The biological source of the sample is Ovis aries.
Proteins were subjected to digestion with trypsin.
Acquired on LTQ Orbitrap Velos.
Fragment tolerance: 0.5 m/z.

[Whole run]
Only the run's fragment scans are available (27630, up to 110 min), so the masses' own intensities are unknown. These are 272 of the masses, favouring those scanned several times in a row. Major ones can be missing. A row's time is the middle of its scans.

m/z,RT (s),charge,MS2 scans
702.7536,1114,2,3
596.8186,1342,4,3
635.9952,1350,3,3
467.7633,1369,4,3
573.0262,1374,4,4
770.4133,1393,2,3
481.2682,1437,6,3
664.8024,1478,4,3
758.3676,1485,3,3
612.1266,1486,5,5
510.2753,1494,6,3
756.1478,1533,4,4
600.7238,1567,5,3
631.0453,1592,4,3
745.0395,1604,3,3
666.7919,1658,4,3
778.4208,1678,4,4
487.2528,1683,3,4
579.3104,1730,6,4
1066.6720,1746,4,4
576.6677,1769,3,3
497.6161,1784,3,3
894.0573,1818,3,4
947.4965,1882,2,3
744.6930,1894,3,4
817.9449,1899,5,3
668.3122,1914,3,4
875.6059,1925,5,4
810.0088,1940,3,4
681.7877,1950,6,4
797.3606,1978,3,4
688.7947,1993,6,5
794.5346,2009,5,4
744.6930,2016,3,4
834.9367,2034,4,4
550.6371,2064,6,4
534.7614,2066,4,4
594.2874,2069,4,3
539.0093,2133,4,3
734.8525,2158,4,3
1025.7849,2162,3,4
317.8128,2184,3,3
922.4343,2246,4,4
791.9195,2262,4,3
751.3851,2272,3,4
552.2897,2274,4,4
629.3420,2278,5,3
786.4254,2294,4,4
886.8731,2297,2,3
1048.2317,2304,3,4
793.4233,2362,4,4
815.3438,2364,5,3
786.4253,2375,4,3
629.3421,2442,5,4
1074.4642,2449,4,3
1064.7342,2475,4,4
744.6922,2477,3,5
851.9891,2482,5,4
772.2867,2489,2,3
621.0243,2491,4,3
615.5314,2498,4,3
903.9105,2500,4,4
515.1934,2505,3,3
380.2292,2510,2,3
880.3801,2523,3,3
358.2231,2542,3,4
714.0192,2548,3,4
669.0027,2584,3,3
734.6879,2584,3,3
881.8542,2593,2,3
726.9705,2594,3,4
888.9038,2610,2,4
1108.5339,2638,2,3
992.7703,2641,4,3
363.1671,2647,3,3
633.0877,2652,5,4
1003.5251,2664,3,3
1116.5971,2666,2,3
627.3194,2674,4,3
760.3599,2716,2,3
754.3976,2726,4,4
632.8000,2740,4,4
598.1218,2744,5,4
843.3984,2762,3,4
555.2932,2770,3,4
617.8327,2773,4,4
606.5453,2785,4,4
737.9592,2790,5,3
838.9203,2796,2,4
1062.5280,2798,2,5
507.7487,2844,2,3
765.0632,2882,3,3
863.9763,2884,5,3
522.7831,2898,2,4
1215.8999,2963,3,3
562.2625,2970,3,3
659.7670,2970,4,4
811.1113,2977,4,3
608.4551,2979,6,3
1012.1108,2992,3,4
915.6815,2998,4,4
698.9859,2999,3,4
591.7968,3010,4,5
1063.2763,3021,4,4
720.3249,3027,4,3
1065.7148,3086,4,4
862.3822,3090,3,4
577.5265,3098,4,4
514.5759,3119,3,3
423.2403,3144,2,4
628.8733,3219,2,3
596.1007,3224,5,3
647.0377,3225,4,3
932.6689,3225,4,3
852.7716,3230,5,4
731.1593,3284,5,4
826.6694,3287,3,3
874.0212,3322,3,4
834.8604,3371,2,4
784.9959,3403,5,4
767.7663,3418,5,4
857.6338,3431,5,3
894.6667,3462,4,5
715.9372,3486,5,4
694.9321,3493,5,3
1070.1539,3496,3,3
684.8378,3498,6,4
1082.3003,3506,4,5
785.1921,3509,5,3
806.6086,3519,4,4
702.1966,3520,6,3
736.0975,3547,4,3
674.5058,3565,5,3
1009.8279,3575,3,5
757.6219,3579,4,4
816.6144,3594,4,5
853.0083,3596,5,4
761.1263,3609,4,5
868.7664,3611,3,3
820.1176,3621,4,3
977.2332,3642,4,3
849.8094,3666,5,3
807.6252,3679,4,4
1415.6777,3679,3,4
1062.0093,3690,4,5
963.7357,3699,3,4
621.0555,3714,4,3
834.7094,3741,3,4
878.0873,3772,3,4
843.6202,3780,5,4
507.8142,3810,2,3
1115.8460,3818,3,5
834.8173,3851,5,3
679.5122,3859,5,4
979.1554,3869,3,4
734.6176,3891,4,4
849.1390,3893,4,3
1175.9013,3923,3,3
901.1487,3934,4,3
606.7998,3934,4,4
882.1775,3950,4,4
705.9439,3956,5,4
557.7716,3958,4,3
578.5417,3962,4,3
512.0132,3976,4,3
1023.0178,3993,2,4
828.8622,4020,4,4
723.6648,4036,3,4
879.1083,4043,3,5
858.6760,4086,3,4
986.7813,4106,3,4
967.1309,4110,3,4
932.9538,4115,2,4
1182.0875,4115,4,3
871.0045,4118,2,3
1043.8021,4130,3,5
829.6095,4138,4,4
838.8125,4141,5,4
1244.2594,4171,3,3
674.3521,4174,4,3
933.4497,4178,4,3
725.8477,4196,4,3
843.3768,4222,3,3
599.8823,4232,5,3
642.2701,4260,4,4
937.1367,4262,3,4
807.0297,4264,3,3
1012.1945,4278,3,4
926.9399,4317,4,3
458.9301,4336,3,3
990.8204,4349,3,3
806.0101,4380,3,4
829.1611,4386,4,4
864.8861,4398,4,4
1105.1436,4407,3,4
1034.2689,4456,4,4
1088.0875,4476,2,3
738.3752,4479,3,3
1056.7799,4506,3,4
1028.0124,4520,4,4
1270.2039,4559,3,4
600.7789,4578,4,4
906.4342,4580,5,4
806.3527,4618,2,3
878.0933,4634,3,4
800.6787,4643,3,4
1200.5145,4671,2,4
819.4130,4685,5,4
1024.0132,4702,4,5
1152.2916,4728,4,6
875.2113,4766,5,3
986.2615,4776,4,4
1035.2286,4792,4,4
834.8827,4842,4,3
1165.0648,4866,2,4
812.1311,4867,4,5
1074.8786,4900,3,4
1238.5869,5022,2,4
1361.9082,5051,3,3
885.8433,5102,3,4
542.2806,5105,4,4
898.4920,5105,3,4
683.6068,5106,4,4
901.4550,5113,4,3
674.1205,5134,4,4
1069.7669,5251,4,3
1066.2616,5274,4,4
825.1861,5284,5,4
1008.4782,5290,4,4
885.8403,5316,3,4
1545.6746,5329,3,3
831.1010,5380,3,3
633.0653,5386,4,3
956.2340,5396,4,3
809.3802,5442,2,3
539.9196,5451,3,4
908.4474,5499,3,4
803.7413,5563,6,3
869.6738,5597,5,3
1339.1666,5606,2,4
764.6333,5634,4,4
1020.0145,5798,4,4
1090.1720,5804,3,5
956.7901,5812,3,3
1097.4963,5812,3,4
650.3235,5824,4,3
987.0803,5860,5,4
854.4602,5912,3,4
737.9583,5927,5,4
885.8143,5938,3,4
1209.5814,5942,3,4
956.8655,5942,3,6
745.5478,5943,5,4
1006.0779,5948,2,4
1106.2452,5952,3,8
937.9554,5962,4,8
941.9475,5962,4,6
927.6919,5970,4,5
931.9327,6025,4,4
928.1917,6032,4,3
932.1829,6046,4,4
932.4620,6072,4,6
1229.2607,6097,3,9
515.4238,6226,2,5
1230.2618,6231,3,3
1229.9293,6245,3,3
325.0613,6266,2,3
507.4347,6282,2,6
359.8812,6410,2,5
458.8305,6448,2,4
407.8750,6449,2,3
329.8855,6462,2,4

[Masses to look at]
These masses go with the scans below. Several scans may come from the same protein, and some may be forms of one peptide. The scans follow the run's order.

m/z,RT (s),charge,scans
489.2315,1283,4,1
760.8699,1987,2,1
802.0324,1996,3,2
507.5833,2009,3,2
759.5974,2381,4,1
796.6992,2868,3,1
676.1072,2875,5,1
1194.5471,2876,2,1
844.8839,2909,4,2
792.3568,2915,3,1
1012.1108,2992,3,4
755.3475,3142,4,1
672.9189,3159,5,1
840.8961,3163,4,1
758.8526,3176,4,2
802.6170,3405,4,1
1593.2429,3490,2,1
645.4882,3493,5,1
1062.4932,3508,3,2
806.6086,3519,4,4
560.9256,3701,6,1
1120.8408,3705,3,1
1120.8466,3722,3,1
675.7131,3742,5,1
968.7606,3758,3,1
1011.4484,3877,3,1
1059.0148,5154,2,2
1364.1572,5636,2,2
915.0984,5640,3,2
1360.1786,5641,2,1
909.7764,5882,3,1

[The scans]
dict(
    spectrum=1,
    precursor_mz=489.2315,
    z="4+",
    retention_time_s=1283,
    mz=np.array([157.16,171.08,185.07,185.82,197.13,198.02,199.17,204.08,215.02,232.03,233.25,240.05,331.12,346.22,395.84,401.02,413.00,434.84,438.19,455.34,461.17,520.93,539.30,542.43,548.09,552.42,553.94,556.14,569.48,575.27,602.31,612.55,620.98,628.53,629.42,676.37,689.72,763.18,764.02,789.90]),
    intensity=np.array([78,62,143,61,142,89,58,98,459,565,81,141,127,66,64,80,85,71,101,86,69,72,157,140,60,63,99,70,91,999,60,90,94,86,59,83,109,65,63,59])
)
Candidate sequences:
* AC[Carbamidomethyl]VVM[Oxidation]HEALHNHYTQK (confidence 0.98)
Ion assignments:
539.30 → y4
676.37 → y5
395.84 → y6++
520.93 → y8++
556.14 → y9++
620.98 → y10++
689.72 → y11++
763.18 → y12++
575.27 → y14+++
628.53 → y15+++
232.03 → b2
331.12 → b3
789.90 → b13++
204.08 → a2

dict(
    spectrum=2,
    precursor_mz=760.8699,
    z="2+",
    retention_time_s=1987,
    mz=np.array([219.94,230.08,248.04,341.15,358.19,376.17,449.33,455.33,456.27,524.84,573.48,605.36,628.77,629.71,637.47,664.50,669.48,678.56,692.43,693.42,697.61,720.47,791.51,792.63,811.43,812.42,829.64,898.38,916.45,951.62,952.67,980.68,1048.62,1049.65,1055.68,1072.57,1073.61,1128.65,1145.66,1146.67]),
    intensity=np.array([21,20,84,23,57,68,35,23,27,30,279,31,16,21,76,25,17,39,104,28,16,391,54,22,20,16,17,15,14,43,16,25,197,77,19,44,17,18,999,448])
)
Candidate sequences:
* C[Carbamidomethyl]SKPPC[Carbamidomethyl]VSRPSVF (confidence 0.99)
Ion assignments:
449.33 → y4
605.36 → y5
692.43 → y6
791.51 → y7
951.62 → y8
1048.62 → y9
524.84 → y9++
1145.66 → y10
573.48 → y10++
637.47 → y11++
248.04 → b2
376.17 → b3
916.45 → b8
1072.57 → b9
1128.65 → y10-NH3
230.08 → b2-H2O
358.19 → b3-H2O
455.33 → b4-H2O
456.27 → b4-NH3
811.43 → b7-H2O
693.42 → y6 isotope
792.63 → y7 isotope
952.67 → y8 isotope
1049.65 → y9 isotope
1073.61 → b9 isotope
1146.67 → y10 isotope

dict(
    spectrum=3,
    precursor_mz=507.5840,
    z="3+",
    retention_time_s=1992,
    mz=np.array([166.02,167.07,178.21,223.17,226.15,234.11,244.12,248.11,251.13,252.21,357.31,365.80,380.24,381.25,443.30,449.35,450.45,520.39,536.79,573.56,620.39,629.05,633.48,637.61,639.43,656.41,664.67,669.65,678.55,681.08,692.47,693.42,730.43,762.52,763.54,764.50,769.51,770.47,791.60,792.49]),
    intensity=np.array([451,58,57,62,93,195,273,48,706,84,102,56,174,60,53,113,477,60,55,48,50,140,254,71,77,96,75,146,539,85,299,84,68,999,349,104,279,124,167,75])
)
Same neutral mass as scan 2, in a different charge state and at about the same time. The peaks in common include scan 2's b2, y4, y6, y7, y10++ and y11++.
Candidate sequences:
* C[Carbamidomethyl]SKPPC[Carbamidomethyl]VSRPSVF (confidence 0.99)
Ion assignments:
166.02 → y1
449.35 → y4
692.47 → y6
791.60 → y7
573.56 → y10++
637.61 → y11++
681.08 → y12++
248.11 → b2
730.43 → b6
365.80 → b6++
536.79 → b9++
629.05 → b11++
678.55 → b12++
669.65 → b12-H2O++
693.42 → y6 isotope
792.49 → y7 isotope

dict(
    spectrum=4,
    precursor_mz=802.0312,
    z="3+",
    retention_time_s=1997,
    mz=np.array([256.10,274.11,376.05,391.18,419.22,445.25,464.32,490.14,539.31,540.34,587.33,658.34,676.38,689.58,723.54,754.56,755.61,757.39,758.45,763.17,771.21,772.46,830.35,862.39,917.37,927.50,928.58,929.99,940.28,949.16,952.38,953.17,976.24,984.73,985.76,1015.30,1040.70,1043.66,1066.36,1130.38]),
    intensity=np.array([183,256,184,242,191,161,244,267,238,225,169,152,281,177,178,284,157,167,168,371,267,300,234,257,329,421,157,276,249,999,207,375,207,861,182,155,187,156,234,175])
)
Against scan 1, this peptide measures about 450.17 Da heavier. The peaks in common include that scan's y4, y5, y11++ and y12++. Moved by the same mass, divided by the ion's charge: scan 1's b13++ to 1015.30 (b17++ here).
Candidate sequences:
* GDTYAC[Propionamide]VVM[Oxidation]HEALHNHYTQK (confidence 0.70)
Ion assignments:
539.31 → y4
676.38 → y5
927.50 → y7
464.32 → y7++
1040.70 → y8
689.58 → y11++
763.17 → y12++
949.16 → y15++
984.73 → y16++
1066.36 → y17++
274.11 → b3
1015.30 → b17++
658.34 → y5-H2O
772.46 → y6-H2O
256.10 → b3-H2O
419.22 → b4-H2O
490.14 → b5-H2O
862.39 → b8-H2O or y14++
928.58 → y7 isotope

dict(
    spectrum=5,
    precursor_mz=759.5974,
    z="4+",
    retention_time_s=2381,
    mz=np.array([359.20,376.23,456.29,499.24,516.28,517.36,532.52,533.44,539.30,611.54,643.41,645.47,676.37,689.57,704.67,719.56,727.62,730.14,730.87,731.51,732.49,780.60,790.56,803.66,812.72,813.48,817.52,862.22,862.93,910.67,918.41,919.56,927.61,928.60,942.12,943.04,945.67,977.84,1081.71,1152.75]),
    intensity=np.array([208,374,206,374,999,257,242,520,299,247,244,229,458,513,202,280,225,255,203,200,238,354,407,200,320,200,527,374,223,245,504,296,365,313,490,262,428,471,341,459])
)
Candidate sequences:
* SSWQRGDTYAC[Carbamidomethyl]VVM[Oxidation]HEALHNHYTQK isolated at M+1 (confidence 0.90)
* SSWQRGDTYAC[Carbamidomethyl]VVM[Oxidation]HEALHN[Deamidated]HYTQK (confidence 0.10)
Deamidation and a 13C precursor both add about 1 Da.
Ion assignments for the leading candidate:
376.23 → y3
539.30 → y4
676.37 → y5
790.56 → y6
927.61 → y7
689.57 → y11++
812.72 → y13++
862.22 → y14++
942.12 → y15++
977.84 → y16++
645.47 → b5
817.52 → b7
918.41 → b8
1081.71 → b9
1152.75 → b10
910.67 → y7-NH3
803.66 → y13-H2O++
919.56 → b8 isotope

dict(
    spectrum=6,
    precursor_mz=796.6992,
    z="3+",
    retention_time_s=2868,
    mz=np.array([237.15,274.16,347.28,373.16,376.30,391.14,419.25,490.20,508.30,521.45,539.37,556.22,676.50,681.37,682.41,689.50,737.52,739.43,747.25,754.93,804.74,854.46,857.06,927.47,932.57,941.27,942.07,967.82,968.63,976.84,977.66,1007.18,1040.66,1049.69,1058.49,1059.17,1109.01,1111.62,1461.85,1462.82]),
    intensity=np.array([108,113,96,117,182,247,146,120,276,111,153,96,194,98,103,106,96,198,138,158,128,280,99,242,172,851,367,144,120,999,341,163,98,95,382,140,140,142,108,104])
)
Against scan 1, the neutral mass is about 434.18 Da heavier. Recurring here: scan 1's y4, y5 and y11++. Moved by the same mass, divided by the ion's charge: scan 1's b13++ to 1007.18 (b17++ here).
Candidate sequences:
* GDTYAC[Propionamide]VVMHEALHNHYTQK (confidence 0.90)
Ion assignments:
376.30 → y3
539.37 → y4
676.50 → y5
927.47 → y7
1040.66 → y8
1111.62 → y9
689.50 → y11++
754.93 → y12++
804.74 → y13++
941.27 → y15++
976.84 → y16++
1058.49 → y17++
1109.01 → y18++
739.43 → y18+++
274.16 → b3
508.30 → b5
682.41 → b6
1461.85 → b13
857.06 → b15++
1007.18 → b17++
419.25 → b4-H2O
490.20 → b5-H2O
1462.82 → b13 isotope

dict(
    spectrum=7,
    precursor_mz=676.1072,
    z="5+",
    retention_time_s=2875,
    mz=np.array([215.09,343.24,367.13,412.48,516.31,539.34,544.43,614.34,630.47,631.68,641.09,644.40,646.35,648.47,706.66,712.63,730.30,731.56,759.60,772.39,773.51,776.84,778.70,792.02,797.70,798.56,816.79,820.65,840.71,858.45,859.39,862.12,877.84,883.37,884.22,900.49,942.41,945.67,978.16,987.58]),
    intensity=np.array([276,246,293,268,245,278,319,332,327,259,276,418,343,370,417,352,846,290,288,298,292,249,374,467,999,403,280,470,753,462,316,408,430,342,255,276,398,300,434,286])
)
Candidate sequences:
* VDKNSWQEGDTYAC[Carbamidomethyl]VVM[Oxidation]HEALHNHYTQK (confidence 0.90)
Ion assignments:
539.34 → y4
862.12 → y14++
942.41 → y15++
706.66 → y17+++
778.70 → y19+++
797.70 → y20+++
840.71 → y21+++
883.37 → y22+++
215.09 → b2
343.24 → b3
544.43 → b5
730.30 → b6
858.45 → b7
987.58 → b8
712.63 → b12++
877.84 → b15++
772.39 → y6-H2O
516.31 → a5
859.39 → b7 isotope

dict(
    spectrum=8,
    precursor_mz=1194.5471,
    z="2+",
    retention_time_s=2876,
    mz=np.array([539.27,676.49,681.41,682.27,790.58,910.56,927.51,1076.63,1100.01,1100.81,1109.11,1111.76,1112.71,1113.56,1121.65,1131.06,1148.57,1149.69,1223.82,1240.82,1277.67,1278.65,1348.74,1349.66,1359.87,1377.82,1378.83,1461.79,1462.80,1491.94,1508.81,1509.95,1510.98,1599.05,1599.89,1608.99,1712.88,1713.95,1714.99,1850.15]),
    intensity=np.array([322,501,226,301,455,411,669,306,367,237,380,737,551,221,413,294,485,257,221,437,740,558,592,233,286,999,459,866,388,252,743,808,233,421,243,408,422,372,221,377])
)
The same neutral mass as scan 6, in a different charge state and at about the same time. The peaks in common include scan 6's b6, b13, y5, y7 and y9.
Candidate sequences:
* GDTYAC[Propionamide]VVMHEALHNHYTQK (confidence 0.65)
Ion assignments:
676.49 → y5
790.58 → y6
927.51 → y7
1111.76 → y9
1240.82 → y10
1377.82 → y11
1508.81 → y12
682.27 → b6
1148.57 → b10
1277.67 → b11
1348.74 → b12
1461.79 → b13
1712.88 → b15
1121.65 → b19++
910.56 → y7-NH3
1223.82 → y10-NH3
1359.87 → y11-H2O
1491.94 → y12-NH3
1112.71 → y9 isotope
1149.69 → b10 isotope
1278.65 → b11 isotope
1349.66 → b12 isotope
1378.83 → y11 isotope
1462.80 → b13 isotope
1509.95 → y12 isotope
1713.95 → b15 isotope

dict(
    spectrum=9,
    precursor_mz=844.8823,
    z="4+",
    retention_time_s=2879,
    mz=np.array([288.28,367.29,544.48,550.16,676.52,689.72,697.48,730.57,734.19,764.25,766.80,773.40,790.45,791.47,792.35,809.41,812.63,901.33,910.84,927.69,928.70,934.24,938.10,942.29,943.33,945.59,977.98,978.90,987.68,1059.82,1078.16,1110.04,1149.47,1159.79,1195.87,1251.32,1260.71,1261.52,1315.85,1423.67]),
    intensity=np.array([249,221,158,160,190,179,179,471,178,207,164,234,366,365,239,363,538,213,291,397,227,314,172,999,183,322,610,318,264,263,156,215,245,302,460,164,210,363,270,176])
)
The same neutral mass as scan 7, in a different charge state and at about the same time. Recurring here: scan 7's b5, b6, b8 and y15++.
Candidate sequences:
* VDKNSWQEGDTYAC[Carbamidomethyl]VVM[Oxidation]HEALHNHYTQK (confidence 0.90)
Ion assignments:
676.52 → y5
790.45 → y6
927.69 → y7
689.72 → y11++
812.63 → y13++
942.29 → y15++
1195.87 → y20++
945.59 → y23+++
544.48 → b5
730.57 → b6
987.68 → b8
1159.79 → b10
1260.71 → b11
1423.67 → b12
901.33 → b23+++
1251.32 → y21-H2O++
928.70 → y7 isotope

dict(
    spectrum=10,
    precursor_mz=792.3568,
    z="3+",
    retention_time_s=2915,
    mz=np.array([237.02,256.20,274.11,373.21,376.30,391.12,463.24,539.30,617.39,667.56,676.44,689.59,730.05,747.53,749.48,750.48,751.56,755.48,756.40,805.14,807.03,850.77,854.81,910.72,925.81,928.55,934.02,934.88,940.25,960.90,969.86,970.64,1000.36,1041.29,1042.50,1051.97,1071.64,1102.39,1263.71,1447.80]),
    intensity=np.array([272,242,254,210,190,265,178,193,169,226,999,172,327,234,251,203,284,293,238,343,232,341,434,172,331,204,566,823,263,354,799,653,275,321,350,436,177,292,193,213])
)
Against scan 6, this peptide measures about 13.03 Da lighter. The peaks in common include scan 6's b3, y3, y4, y5, y11++ and y13++. Moved by the same mass, divided by the ion's charge: that scan's b15++ to 850.77, b17++ to 1000.36, y15++ to 934.88, y16++ to 969.86, y17++ to 1051.97.
Candidate sequences:
* GDTYAC[Carbamidomethyl]VVMHEALHN[Deamidated]HYTQK (confidence 0.98)
Ion assignments:
376.30 → y3
539.30 → y4
676.44 → y5
928.55 → y7
1041.29 → y8
689.59 → y11++
755.48 → y12++
805.14 → y13++
854.81 → y14++
934.88 → y15++
969.86 → y16++
1051.97 → y17++
1102.39 → y18++
274.11 → b3
1263.71 → b11
1447.80 → b13
850.77 → b15++
1000.36 → b17++
256.20 → b3-H2O
667.56 → b17+++ or b12++

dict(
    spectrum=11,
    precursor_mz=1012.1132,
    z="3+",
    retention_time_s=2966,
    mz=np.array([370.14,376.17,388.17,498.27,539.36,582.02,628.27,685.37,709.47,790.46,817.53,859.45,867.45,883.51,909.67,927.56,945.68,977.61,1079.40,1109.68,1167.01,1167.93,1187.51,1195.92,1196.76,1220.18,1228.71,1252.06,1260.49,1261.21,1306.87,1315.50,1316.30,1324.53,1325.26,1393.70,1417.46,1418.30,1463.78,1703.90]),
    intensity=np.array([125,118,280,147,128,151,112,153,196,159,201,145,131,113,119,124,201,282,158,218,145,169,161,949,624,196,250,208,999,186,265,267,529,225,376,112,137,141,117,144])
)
Relative to scan 7, this peptide measures about 342.18 Da lighter. Recurring here: scan 7's y4 and y22+++. Shifted by that mass: scan 7's b6 to 388.17 (b3 here).
Candidate sequences:
* NSWQEGDTYAC[Carbamidomethyl]VVM[Oxidation]HEALHNHYTQK (confidence 0.90)
Ion assignments:
376.17 → y3
539.36 → y4
790.46 → y6
927.56 → y7
977.61 → y16++
1109.68 → y18++
1167.01 → y19++
1195.92 → y20++
1260.49 → y21++
1324.53 → y22++
883.51 → y22+++
1417.46 → y23++
388.17 → b3
817.53 → b7
370.14 → b3-H2O
498.27 → b4-H2O
628.27 → b5-NH3
685.37 → b6-NH3
1393.70 → b12-H2O

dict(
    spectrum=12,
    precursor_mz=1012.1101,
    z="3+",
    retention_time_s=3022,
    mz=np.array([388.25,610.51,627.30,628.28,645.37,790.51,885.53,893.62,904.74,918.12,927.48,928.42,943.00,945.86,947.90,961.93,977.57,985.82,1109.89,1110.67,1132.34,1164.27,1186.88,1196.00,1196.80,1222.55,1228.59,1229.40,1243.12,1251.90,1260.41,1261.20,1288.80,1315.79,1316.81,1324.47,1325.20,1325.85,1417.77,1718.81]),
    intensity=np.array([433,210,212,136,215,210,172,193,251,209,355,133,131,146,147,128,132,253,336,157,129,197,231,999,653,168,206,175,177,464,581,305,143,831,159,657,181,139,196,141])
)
The same precursor as scan 11. Shared peaks include scan 11's b3, y6, y7, y16++, y18++, y20++, y21++ and y22++.
Candidate sequences:
* NSWQEGDTYAC[Carbamidomethyl]VVM[Oxidation]HEALHNHYTQK (confidence 0.90)
Ion assignments:
790.51 → y6
927.48 → y7
977.57 → y16++
1109.89 → y18++
1196.00 → y20++
1260.41 → y21++
1324.47 → y22++
388.25 → b3
645.37 → b5
627.30 → b5-H2O
928.42 → y7 isotope

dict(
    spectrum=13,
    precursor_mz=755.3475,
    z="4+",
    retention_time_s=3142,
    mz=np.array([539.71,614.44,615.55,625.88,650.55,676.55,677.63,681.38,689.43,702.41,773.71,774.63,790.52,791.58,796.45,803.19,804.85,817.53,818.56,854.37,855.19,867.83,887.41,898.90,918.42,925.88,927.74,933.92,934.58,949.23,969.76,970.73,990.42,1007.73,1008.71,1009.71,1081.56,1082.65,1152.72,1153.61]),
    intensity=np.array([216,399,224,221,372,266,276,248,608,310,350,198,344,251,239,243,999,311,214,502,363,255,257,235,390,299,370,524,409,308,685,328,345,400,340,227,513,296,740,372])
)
Against scan 6, this peptide measures about 630.29 Da heavier. Recurring here: that scan's y5, y7 and y13++. Shifted by that mass, divided by the ion's charge: that scan's y18+++ to 949.23 (y23+++ here).
Candidate sequences:
* SSWQRGDTYAC[Carbamidomethyl]VVMHEALHNHYTQK (confidence 0.99)
Ion assignments:
676.55 → y5
790.52 → y6
927.74 → y7
804.85 → y13++
854.37 → y14++
933.92 → y15++
969.76 → y16++
949.23 → y23+++
702.41 → b6
817.53 → b7
918.42 → b8
1081.56 → b9
1152.72 → b10
990.42 → b17++
1082.65 → b9 isotope
1153.61 → b10 isotope

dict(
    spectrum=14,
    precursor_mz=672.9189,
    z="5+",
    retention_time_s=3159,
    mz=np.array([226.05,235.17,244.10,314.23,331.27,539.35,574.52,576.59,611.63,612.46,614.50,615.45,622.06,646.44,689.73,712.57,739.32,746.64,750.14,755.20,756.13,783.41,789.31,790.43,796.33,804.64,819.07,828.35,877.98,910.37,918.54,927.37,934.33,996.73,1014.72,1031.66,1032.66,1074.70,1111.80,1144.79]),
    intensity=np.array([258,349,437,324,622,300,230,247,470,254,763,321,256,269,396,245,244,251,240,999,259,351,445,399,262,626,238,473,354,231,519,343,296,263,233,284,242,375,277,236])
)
Relative to scan 6, this peptide measures about 972.48 Da heavier. Recurring here: that scan's y4, y9, y12++ and y13++.
Candidate sequences:
* VDKSSWQRGDTYAC[Carbamidomethyl]VVMHEALHNHYTQK (confidence 0.90)
Ion assignments:
539.35 → y4
1111.80 → y9
755.20 → y12++
804.64 → y13++
934.33 → y15++
712.57 → b12++
828.35 → b14++
910.37 → y7-NH3
819.07 → b14-H2O++
927.37 → y7 or b16++

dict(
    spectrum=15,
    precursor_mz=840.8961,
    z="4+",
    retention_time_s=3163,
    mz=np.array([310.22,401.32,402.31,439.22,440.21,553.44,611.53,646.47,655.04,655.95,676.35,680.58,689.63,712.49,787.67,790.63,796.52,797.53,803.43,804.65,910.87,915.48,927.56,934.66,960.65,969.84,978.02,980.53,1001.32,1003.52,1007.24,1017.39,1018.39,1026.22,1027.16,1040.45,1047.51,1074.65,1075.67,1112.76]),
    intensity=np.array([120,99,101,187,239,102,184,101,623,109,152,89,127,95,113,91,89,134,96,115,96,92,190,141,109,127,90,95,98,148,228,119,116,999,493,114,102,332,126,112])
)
Against scan 13, the neutral mass is about 342.19 Da heavier. The peaks in common include that scan's y5, y6, y7, y13++ and y16++.
Candidate sequences:
* VDKSSWQRGDTYAC[Carbamidomethyl]VVMHEALHNHYTQK (confidence 0.90)
Ion assignments:
676.35 → y5
790.63 → y6
927.56 → y7
1040.45 → y8
689.63 → y11++
804.65 → y13++
969.84 → y16++
978.02 → y24+++
712.49 → b12++
960.65 → y16-H2O++
803.43 → a7

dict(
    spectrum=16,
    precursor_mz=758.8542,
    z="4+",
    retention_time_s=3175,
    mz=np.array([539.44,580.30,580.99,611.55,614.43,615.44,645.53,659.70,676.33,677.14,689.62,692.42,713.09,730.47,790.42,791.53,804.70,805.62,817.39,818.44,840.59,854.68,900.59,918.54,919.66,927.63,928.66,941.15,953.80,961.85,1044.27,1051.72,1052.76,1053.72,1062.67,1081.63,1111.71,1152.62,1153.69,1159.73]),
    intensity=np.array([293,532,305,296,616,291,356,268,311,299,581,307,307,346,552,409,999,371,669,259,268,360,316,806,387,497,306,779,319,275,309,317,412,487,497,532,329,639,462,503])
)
Relative to scan 13, this peptide measures about 14.03 Da heavier. The peaks in common include scan 13's b7, b8, b9, b10, y5, y6, y7 and y13++. Moved by the same mass, divided by the ion's charge: that scan's y15++ to 941.15.
Candidate sequences:
* SSWQRGDTYAC[Propionamide]VVMHEALHNHYTQK (confidence 0.70)
Ion assignments:
539.44 → y4
676.33 → y5
790.42 → y6
927.63 → y7
1111.71 → y9
804.70 → y13++
941.15 → y15++
645.53 → b5
817.39 → b7
918.54 → b8
1081.63 → b9
1152.62 → b10
961.85 → b16++
1053.72 → b18++
818.44 → b7 isotope
919.66 → b8 isotope
928.66 → y7 isotope
1153.69 → b10 isotope

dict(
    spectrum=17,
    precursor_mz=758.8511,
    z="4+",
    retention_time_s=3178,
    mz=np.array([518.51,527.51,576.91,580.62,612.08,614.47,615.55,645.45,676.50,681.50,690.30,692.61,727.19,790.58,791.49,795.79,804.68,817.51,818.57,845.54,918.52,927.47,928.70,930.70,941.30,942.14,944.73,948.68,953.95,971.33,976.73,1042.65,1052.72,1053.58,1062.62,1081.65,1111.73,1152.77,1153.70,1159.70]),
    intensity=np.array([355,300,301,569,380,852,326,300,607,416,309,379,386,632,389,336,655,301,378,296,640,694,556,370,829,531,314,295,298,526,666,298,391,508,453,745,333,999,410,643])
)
Candidate sequences:
* SSWQRGDTYAC[Propionamide]VVMHEALHNHYTQK (confidence 0.35)
Ion assignments:
676.50 → y5
790.58 → y6
927.47 → y7
1111.73 → y9
804.68 → y13++
941.30 → y15++
976.73 → y16++
645.45 → b5
817.51 → b7
918.52 → b8
1081.65 → b9
576.91 → b10++
1053.58 → b18++
791.49 → y6 isotope

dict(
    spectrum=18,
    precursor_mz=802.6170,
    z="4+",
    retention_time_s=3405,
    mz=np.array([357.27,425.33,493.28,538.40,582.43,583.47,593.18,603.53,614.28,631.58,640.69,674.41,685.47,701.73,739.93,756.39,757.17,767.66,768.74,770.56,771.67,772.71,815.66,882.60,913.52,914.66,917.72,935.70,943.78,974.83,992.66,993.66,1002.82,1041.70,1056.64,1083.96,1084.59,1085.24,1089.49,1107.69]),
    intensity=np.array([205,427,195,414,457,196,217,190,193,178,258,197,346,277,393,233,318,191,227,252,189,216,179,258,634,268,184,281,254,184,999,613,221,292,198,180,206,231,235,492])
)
Candidate sequences:
* ARQPESEDKYGTTTSQLDADGSYFLYSR with a sodium ion in place of a proton (+21.982 Da); the site is not settled (confidence 0.40)
Ion assignments:
425.33 → y3
538.40 → y4
685.47 → y5
935.70 → y7
992.66 → y8
1107.69 → y9
1002.82 → y18++
1083.96 → y19++
582.43 → b5
913.52 → b8
1041.70 → b9
631.58 → b11++
583.47 → b5 isotope
914.66 → b8 isotope
993.66 → y8 isotope

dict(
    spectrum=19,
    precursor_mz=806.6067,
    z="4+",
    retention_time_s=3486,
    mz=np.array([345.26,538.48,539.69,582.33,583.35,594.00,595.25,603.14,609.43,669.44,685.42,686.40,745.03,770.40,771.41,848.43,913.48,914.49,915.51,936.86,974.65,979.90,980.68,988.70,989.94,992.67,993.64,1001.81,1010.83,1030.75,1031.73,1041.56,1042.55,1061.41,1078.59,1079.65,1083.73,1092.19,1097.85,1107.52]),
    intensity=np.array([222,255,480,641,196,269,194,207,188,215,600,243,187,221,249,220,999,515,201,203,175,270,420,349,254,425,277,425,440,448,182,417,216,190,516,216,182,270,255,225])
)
Candidate sequences:
* ARQPESEDKYGTTTSQLDADGSYFLYSR + a calcium ion in place of two protons (+37.947 Da) (site open) (confidence 0.40)
Ion assignments:
538.48 → y4
685.42 → y5
848.43 → y6
992.67 → y8
1107.52 → y9
1010.83 → y18++
1092.19 → y19++
771.41 → y20+++
582.33 → b5
669.44 → b6
913.48 → b8
1041.56 → b9
603.14 → b10++
745.03 → b20+++
770.40 → a7
594.00 → b16+++ or b10-H2O++
583.35 → b5 isotope
686.40 → y5 isotope
914.49 → b8 isotope
993.64 → y8 isotope
1042.55 → b9 isotope

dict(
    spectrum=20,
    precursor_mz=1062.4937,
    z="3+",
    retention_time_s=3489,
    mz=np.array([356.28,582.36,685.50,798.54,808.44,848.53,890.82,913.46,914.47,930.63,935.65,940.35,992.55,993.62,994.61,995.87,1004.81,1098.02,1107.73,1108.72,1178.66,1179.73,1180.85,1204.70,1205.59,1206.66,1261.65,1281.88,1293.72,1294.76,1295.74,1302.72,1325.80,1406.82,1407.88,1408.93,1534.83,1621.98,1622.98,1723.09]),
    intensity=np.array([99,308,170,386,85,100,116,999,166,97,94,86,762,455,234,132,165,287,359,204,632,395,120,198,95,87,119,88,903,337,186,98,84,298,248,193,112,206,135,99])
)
Candidate sequences:
* ARQPESEDKYGTTTSQLDADGSYFLYSR (confidence 0.99)
Ion assignments:
685.50 → y5
848.53 → y6
935.65 → y7
992.55 → y8
1107.73 → y9
1178.66 → y10
1293.72 → y11
1406.82 → y12
1534.83 → y13
1621.98 → y14
1302.72 → y23++
356.28 → b3
582.36 → b5
798.54 → b7
913.46 → b8
1204.70 → b10
1261.65 → b11
890.82 → b16++
995.87 → b18-H2O++
1004.81 → b18++ or b27+++
914.47 → b8 isotope
993.62 → y8 isotope
1108.72 → y9 isotope
1179.73 → y10 isotope
1205.59 → b10 isotope
1294.76 → y11 isotope
1407.88 → y12 isotope
1622.98 → y14 isotope

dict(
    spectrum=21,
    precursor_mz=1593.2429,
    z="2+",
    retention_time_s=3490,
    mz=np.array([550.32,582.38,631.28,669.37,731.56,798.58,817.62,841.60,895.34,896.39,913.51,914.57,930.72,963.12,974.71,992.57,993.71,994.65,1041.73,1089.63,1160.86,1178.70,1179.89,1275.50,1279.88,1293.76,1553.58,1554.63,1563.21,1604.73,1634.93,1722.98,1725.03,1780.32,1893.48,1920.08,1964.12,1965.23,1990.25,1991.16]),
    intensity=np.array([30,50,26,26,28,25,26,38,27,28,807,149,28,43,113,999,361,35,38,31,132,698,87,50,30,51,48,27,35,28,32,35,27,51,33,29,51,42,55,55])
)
Same neutral mass as scan 20, at another charge and at about the same time. The peaks in common include that scan's b5, b7, b8, y8, y10 and y11.
Candidate sequences:
* ARQPESEDKYGTTTSQLDADGSYFLYSR (confidence 0.90)
Ion assignments:
992.57 → y8
1178.70 → y10
1293.76 → y11
1722.98 → y15
963.12 → y17++
582.38 → b5
669.37 → b6
798.58 → b7
913.51 → b8
1041.73 → b9
974.71 → y8-H2O
1089.63 → y9-H2O
1604.73 → y14-NH3
1964.12 → y18-H2O
895.34 → b8-H2O
896.39 → b8-NH3
1634.93 → b15-NH3
1160.86 → b22-H2O++ or y10-H2O
914.57 → b8 isotope
993.71 → y8 isotope
1179.89 → y10 isotope
1965.23 → y18-H2O isotope

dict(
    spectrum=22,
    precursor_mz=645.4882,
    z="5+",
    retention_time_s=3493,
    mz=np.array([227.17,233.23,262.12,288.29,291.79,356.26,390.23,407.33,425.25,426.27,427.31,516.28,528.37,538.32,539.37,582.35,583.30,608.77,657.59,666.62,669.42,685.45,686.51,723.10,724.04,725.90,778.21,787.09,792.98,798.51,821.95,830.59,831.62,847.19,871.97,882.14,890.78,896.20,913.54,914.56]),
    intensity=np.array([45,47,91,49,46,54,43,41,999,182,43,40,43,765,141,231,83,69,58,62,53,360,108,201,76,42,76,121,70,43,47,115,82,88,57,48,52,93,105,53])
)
Against scan 21, the neutral mass is about 37.93 Da heavier. The peaks in common include that scan's b5, b6, b7 and b8.
Candidate sequences:
* ARQPESEDKYGTTTSQLDADGSYFLYSR with a calcium ion in place of two protons (+37.947 Da); the site is not settled (confidence 0.90)
Ion assignments:
262.12 → y2
425.25 → y3
538.32 → y4
685.45 → y5
723.10 → y12++
830.59 → y14++
356.26 → b3
227.17 → b4++
582.35 → b5
291.79 → b5++
669.42 → b6
798.51 → b7
913.54 → b8
847.19 → b23+++
896.20 → b24+++
407.33 → y3-H2O
871.97 → y15-H2O++
426.27 → y3 isotope
539.37 → y4 isotope
583.30 → b5 isotope
686.51 → y5 isotope
914.56 → b8 isotope

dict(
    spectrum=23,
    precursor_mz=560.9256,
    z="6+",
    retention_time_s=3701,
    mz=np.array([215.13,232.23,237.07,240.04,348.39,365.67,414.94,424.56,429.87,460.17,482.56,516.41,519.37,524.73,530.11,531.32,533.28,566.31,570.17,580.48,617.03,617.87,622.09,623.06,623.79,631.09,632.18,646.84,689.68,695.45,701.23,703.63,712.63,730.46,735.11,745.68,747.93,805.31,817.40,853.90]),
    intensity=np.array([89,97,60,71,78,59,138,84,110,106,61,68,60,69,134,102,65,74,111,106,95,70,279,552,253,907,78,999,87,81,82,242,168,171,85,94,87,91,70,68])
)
Against scan 7, this peptide measures about 15.99 Da lighter. The peaks in common include scan 7's b2, b6 and b12++. Moved by the same mass, divided by the ion's charge: that scan's y14++ to 853.90, y17+++ to 701.23.
Candidate sequences:
* VDKNSWQEGDTYAC[Carbamidomethyl]VVMHEALHNHYTQK (confidence 0.90)
Ion assignments:
689.68 → y11++
853.90 → y14++
623.06 → y15+++
646.84 → y16+++
701.23 → y17+++
215.13 → b2
730.46 → b6
365.67 → b6++
429.87 → b7++
580.48 → b10++
631.09 → b11++
712.63 → b12++
747.93 → b13++

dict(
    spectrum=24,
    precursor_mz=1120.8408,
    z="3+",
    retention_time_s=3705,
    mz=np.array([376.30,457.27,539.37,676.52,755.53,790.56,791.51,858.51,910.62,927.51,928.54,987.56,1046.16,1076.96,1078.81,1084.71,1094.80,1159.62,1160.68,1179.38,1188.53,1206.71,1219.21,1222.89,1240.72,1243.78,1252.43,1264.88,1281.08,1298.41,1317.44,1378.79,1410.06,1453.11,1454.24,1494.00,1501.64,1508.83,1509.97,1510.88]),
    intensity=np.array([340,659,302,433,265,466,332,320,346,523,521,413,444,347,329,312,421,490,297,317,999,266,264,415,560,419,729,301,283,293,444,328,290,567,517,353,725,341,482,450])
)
Compared with scan 7, the neutral mass is about 16.00 Da lighter. The peaks in common include scan 7's b7, b8 and y4.
Candidate sequences:
* VDKNSWQEGDTYAC[Carbamidomethyl]VVMHEALHNHYTQK (confidence 0.90)
Ion assignments:
376.30 → y3
539.37 → y4
676.52 → y5
790.56 → y6
927.51 → y7
1240.72 → y10
1508.83 → y12
1252.43 → y21++
1453.11 → y24++
1509.97 → y25++
457.27 → b4
858.51 → b7
987.56 → b8
1159.62 → b10
1160.68 → b10 isotope

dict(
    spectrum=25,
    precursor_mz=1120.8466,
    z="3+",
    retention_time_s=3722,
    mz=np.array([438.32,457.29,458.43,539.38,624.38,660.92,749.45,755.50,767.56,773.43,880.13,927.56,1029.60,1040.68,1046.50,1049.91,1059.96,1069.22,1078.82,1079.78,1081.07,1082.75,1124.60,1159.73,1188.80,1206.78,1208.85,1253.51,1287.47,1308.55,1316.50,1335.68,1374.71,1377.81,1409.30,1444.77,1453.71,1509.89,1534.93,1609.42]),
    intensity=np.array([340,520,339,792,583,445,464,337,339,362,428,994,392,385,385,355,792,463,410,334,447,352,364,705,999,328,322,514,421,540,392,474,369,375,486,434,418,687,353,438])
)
Same precursor as scan 24 and at about the same time. The peaks in common include scan 24's b4, y4, y7 and y25++.
Candidate sequences:
* VDKNSWQEGDTYAC[Carbamidomethyl]VVMHEALHNHYTQK (confidence 0.90)
Ion assignments:
539.38 → y4
927.56 → y7
1040.68 → y8
1377.81 → y11
1316.50 → y22++
1409.30 → y23++
1509.89 → y25++
1049.91 → y26+++
457.29 → b4
773.43 → y19+++ or y6-NH3

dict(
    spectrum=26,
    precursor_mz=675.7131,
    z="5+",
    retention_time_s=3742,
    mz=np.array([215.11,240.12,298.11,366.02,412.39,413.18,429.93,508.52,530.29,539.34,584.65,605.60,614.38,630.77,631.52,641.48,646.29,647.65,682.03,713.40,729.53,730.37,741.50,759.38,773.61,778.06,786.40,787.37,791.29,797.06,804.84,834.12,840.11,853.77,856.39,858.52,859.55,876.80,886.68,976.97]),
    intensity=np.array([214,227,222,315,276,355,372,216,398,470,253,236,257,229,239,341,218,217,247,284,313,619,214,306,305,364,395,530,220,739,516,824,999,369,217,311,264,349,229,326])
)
Candidate sequences:
* VDKNSWQEGDTYAC[Propionamide]VVMHEALHNHYTQK (confidence 0.30)
Ion assignments:
539.34 → y4
853.77 → y14++
778.06 → y19+++
797.06 → y20+++
840.11 → y21+++
215.11 → b2
730.37 → b6
366.02 → b6++
858.52 → b7
429.93 → b7++
630.77 → b11++
713.40 → b6-NH3

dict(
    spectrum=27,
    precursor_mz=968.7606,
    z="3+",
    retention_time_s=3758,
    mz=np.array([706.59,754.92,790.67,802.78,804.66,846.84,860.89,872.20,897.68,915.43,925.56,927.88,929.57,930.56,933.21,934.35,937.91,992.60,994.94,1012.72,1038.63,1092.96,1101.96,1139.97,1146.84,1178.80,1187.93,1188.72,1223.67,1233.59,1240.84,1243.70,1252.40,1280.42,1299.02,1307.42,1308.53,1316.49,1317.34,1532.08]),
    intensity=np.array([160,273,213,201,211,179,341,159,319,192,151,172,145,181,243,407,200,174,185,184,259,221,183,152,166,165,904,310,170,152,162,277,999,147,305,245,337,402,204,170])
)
Compared with scan 24, the neutral mass is about 456.24 Da lighter. Recurring here: scan 24's y6, y7, y10 and y21++.
Candidate sequences:
* SWQEGDTYAC[Carbamidomethyl]VVMHEALHNHYTQK (confidence 0.99)
Ion assignments:
790.67 → y6
927.88 → y7
1240.84 → y10
754.92 → y12++
934.35 → y15++
1101.96 → y18++
1187.93 → y20++
1252.40 → y21++
1316.49 → y22++
1038.63 → b9
897.68 → b15++
933.21 → b16++
1092.96 → y18-H2O++
1178.80 → y20-H2O++
804.66 → y13++ or b7

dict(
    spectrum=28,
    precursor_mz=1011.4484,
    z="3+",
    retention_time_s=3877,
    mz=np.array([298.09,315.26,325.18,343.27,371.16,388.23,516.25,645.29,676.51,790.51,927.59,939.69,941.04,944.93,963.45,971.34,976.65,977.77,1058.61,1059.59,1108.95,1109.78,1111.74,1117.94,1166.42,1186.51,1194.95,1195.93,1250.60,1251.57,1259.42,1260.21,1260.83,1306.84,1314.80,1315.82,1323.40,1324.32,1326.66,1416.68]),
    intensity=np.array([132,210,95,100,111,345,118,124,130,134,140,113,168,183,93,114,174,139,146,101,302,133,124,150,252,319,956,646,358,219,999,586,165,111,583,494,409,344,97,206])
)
Compared with scan 6, the neutral mass is about 644.25 Da heavier. The peaks in common include scan 6's y5, y7, y9, y15++, y16++ and y18++. Shifted by that mass: that scan's b6 to 1326.66 (b11 here).
Candidate sequences:
* NSWQEGDTYAC[Propionamide]VVMHEALHNHYTQK (confidence 0.75)
Ion assignments:
676.51 → y5
790.51 → y6
927.59 → y7
1111.74 → y9
941.04 → y15++
976.65 → y16++
1108.95 → y18++
1166.42 → y19++
1194.95 → y20++
1259.42 → y21++
1323.40 → y22++
388.23 → b3
516.25 → b4
645.29 → b5
1326.66 → b11
371.16 → b3-NH3

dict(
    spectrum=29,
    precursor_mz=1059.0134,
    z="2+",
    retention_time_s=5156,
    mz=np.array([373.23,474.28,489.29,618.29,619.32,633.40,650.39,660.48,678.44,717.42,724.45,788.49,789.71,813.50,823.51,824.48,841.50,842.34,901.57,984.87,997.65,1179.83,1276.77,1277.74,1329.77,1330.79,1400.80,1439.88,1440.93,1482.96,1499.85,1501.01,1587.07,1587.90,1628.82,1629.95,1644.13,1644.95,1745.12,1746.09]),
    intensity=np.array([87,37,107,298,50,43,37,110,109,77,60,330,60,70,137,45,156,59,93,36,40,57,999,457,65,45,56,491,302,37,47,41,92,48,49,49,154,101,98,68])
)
Candidate sequences:
* C[Carbamidomethyl]LVTGFYPDYIAVEWQR (confidence 0.99)
Ion assignments:
489.29 → y3
618.29 → y4
717.42 → y5
788.49 → y6
901.57 → y7
1179.83 → y9
1276.77 → y10
1439.88 → y11
1587.07 → y12
1644.13 → y13
1745.12 → y14
373.23 → b3
474.28 → b4
678.44 → b6
841.50 → b7
1329.77 → b11
1400.80 → b12
1499.85 → b13
1628.82 → b14
660.48 → b6-H2O
823.51 → b7-H2O
650.39 → a6
619.32 → y4 isotope
824.48 → b7-H2O isotope
842.34 → b7 isotope
1277.74 → y10 isotope
1330.79 → b11 isotope
1440.93 → y11 isotope
1501.01 → b13 isotope
1587.90 → y12 isotope
1629.95 → b14 isotope
1644.95 → y13 isotope
1746.09 → y14 isotope

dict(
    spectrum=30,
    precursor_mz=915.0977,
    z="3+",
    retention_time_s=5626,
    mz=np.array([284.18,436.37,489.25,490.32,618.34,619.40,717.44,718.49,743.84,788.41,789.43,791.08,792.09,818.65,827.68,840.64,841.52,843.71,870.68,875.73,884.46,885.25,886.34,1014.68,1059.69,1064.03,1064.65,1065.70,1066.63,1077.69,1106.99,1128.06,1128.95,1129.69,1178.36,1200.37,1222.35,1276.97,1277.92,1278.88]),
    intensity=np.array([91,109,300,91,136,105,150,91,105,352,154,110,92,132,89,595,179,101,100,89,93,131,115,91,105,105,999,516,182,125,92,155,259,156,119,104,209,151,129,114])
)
Candidate sequences:
* STLSVTC[Carbamidomethyl]LVTGFYPDYIAVEWQR with a calcium ion in place of two protons (+37.947 Da); the site is not settled (confidence 0.40)
Ion assignments:
489.25 → y3
618.34 → y4
717.44 → y5
788.41 → y6
1064.65 → y8
1128.95 → y18++
1178.36 → y19++
840.64 → b15++
1128.06 → b20++
884.46 → y7-NH3
284.18 → b3-H2O
490.32 → y3 isotope
718.49 → y5 isotope
789.43 → y6 isotope
1065.70 → y8 isotope

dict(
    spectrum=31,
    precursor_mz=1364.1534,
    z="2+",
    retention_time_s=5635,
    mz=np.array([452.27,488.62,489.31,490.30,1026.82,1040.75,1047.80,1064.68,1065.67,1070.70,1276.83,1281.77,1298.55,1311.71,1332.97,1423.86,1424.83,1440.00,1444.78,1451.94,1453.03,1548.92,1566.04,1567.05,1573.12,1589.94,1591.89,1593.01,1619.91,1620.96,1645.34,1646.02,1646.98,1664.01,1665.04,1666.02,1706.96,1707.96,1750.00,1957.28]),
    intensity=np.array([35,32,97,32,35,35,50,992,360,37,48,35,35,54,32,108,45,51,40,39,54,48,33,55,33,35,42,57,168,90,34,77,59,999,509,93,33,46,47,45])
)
Candidate sequences: no reliable match

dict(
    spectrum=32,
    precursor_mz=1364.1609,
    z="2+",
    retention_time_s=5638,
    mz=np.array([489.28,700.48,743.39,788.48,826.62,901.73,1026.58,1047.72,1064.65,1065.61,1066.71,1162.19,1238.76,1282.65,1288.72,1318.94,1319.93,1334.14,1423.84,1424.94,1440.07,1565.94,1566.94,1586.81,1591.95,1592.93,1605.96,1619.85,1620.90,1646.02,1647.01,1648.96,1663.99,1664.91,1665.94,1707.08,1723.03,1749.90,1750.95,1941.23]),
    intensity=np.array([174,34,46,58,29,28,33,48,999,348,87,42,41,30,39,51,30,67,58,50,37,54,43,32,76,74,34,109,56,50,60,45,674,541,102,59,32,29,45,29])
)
Candidate sequences: not identified

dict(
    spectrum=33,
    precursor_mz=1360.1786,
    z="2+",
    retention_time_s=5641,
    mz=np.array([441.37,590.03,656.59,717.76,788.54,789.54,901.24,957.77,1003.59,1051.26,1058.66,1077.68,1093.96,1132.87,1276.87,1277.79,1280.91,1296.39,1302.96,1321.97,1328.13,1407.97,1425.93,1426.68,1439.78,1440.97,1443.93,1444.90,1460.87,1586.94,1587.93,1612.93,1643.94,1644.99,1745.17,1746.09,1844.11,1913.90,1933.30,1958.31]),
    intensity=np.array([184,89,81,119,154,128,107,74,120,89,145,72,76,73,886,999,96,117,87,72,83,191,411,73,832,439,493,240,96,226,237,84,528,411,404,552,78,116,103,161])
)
Candidate sequences:
* STLSVTC[Propionamide]LVTGFYPDYIAVEWQR (confidence 0.35)
Ion assignments:
717.76 → y5
788.54 → y6
1276.87 → y10
1439.78 → y11
1586.94 → y12
1643.94 → y13
1745.17 → y14
1844.11 → y15
1280.91 → b12
1443.93 → b13
957.77 → b9-H2O
1058.66 → b10-H2O
1425.93 → b13-H2O
1913.90 → b17-H2O
1440.97 → y11 isotope
1444.90 → b13 isotope
1587.93 → y12 isotope
1644.99 → y13 isotope

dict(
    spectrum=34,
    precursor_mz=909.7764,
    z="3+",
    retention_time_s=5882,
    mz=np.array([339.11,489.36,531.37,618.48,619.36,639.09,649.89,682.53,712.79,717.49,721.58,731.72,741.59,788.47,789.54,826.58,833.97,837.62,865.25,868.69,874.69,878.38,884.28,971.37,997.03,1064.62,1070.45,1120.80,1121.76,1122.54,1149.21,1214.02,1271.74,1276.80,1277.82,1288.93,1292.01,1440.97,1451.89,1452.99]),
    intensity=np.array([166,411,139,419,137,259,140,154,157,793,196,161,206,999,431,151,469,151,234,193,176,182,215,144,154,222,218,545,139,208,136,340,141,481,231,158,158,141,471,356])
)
Candidate sequences: unassigned

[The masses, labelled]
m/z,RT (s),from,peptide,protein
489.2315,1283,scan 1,AC[Carbamidomethyl]VVM[Oxidation]HEALHNHYTQK,Uncharacterized protein (A0AC11DIZ4)
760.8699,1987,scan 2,C[Carbamidomethyl]SKPPC[Carbamidomethyl]VSRPSVF,Uncharacterized protein (A0AC11DIZ4)
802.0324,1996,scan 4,GDTYAC[Propionamide]VVM[Oxidation]HEALHNHYTQK (uncertain),"Uncharacterized protein (A0AC11DIZ4), if the peptide is right"
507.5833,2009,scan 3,C[Carbamidomethyl]SKPPC[Carbamidomethyl]VSRPSVF,Uncharacterized protein (A0AC11DIZ4)
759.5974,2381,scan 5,SSWQRGDTYAC[Carbamidomethyl]VVM[Oxidation]HEALHNHYTQK isolated at M+1,Uncharacterized protein (A0AC11DIZ4)
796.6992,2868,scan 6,GDTYAC[Propionamide]VVMHEALHNHYTQK,Uncharacterized protein (A0AC11DIZ4)
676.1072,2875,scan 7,VDKNSWQEGDTYAC[Carbamidomethyl]VVM[Oxidation]HEALHNHYTQK,Uncharacterized protein (A0AC11DIZ4)
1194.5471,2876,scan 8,GDTYAC[Propionamide]VVMHEALHNHYTQK (uncertain),"Uncharacterized protein (A0AC11DIZ4), if the peptide is right"
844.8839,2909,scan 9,VDKNSWQEGDTYAC[Carbamidomethyl]VVM[Oxidation]HEALHNHYTQK,Uncharacterized protein (A0AC11DIZ4)
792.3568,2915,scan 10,GDTYAC[Carbamidomethyl]VVMHEALHN[Deamidated]HYTQK,Uncharacterized protein (A0AC11DIZ4)
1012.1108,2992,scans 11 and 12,NSWQEGDTYAC[Carbamidomethyl]VVM[Oxidation]HEALHNHYTQK,Uncharacterized protein (A0AC11DIZ4)
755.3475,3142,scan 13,SSWQRGDTYAC[Carbamidomethyl]VVMHEALHNHYTQK,Uncharacterized protein (A0AC11DIZ4)
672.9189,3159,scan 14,VDKSSWQRGDTYAC[Carbamidomethyl]VVMHEALHNHYTQK,Uncharacterized protein (A0AC11DIZ4)
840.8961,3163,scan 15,VDKSSWQRGDTYAC[Carbamidomethyl]VVMHEALHNHYTQK,Uncharacterized protein (A0AC11DIZ4)
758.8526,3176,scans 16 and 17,SSWQRGDTYAC[Propionamide]VVMHEALHNHYTQK (uncertain),"Uncharacterized protein (A0AC11DIZ4), if the peptide is right"
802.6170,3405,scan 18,"ARQPESEDKYGTTTSQLDADGSYFLYSR plus a sodium ion in place of a proton (+21.982 Da), site not determined (only a guess)","Uncharacterized protein (A0AC11DIZ4), if the peptide is right"
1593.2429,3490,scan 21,ARQPESEDKYGTTTSQLDADGSYFLYSR,Uncharacterized protein (A0AC11DIZ4)
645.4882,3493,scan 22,ARQPESEDKYGTTTSQLDADGSYFLYSR with a calcium ion in place of two protons (+37.947 Da) (unlocalised),Uncharacterized protein (A0AC11DIZ4)
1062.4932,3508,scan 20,ARQPESEDKYGTTTSQLDADGSYFLYSR,Uncharacterized protein (A0AC11DIZ4)
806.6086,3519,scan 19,"ARQPESEDKYGTTTSQLDADGSYFLYSR plus a calcium ion in place of two protons (+37.947 Da), site not determined (only a guess)","Uncharacterized protein (A0AC11DIZ4), if the peptide is right"
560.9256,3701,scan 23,VDKNSWQEGDTYAC[Carbamidomethyl]VVMHEALHNHYTQK,Uncharacterized protein (A0AC11DIZ4)
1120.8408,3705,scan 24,VDKNSWQEGDTYAC[Carbamidomethyl]VVMHEALHNHYTQK,Uncharacterized protein (A0AC11DIZ4)
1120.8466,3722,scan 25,VDKNSWQEGDTYAC[Carbamidomethyl]VVMHEALHNHYTQK,Uncharacterized protein (A0AC11DIZ4)
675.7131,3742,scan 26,VDKNSWQEGDTYAC[Propionamide]VVMHEALHNHYTQK (only a guess),"Uncharacterized protein (A0AC11DIZ4), if the peptide is right"
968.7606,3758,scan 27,SWQEGDTYAC[Carbamidomethyl]VVMHEALHNHYTQK,Uncharacterized protein (A0AC11DIZ4)
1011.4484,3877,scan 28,NSWQEGDTYAC[Propionamide]VVMHEALHNHYTQK (uncertain),"Uncharacterized protein (A0AC11DIZ4), if the peptide is right"
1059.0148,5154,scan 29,C[Carbamidomethyl]LVTGFYPDYIAVEWQR,Uncharacterized protein (A0AC11DIZ4)
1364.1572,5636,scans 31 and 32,not assigned,-
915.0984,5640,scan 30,"STLSVTC[Carbamidomethyl]LVTGFYPDYIAVEWQR, carrying a calcium ion in place of two protons (+37.947 Da) at an undetermined site (only a guess)","Uncharacterized protein (A0AC11DIZ4), if the peptide is right"
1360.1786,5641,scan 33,STLSVTC[Propionamide]LVTGFYPDYIAVEWQR (only a guess),"Uncharacterized protein (A0AC11DIZ4), if the peptide is right"
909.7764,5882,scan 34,not assigned,-

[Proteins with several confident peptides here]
- Scans 1, 2, 3, 5, 6, 7, 9, 10, 11, 12, 13, 14, 15, 20, 21, 22, 23, 24, 25, 27 and 29: 10 peptides of Uncharacterized protein (A0AC11DIZ4). These scans cover residues 264-291, 404-416, 542-586 and 589-616 of its 624 residues. Scans 4, 8, 16, 17, 18, 19, 26, 28, 30 and 33 may belong here too.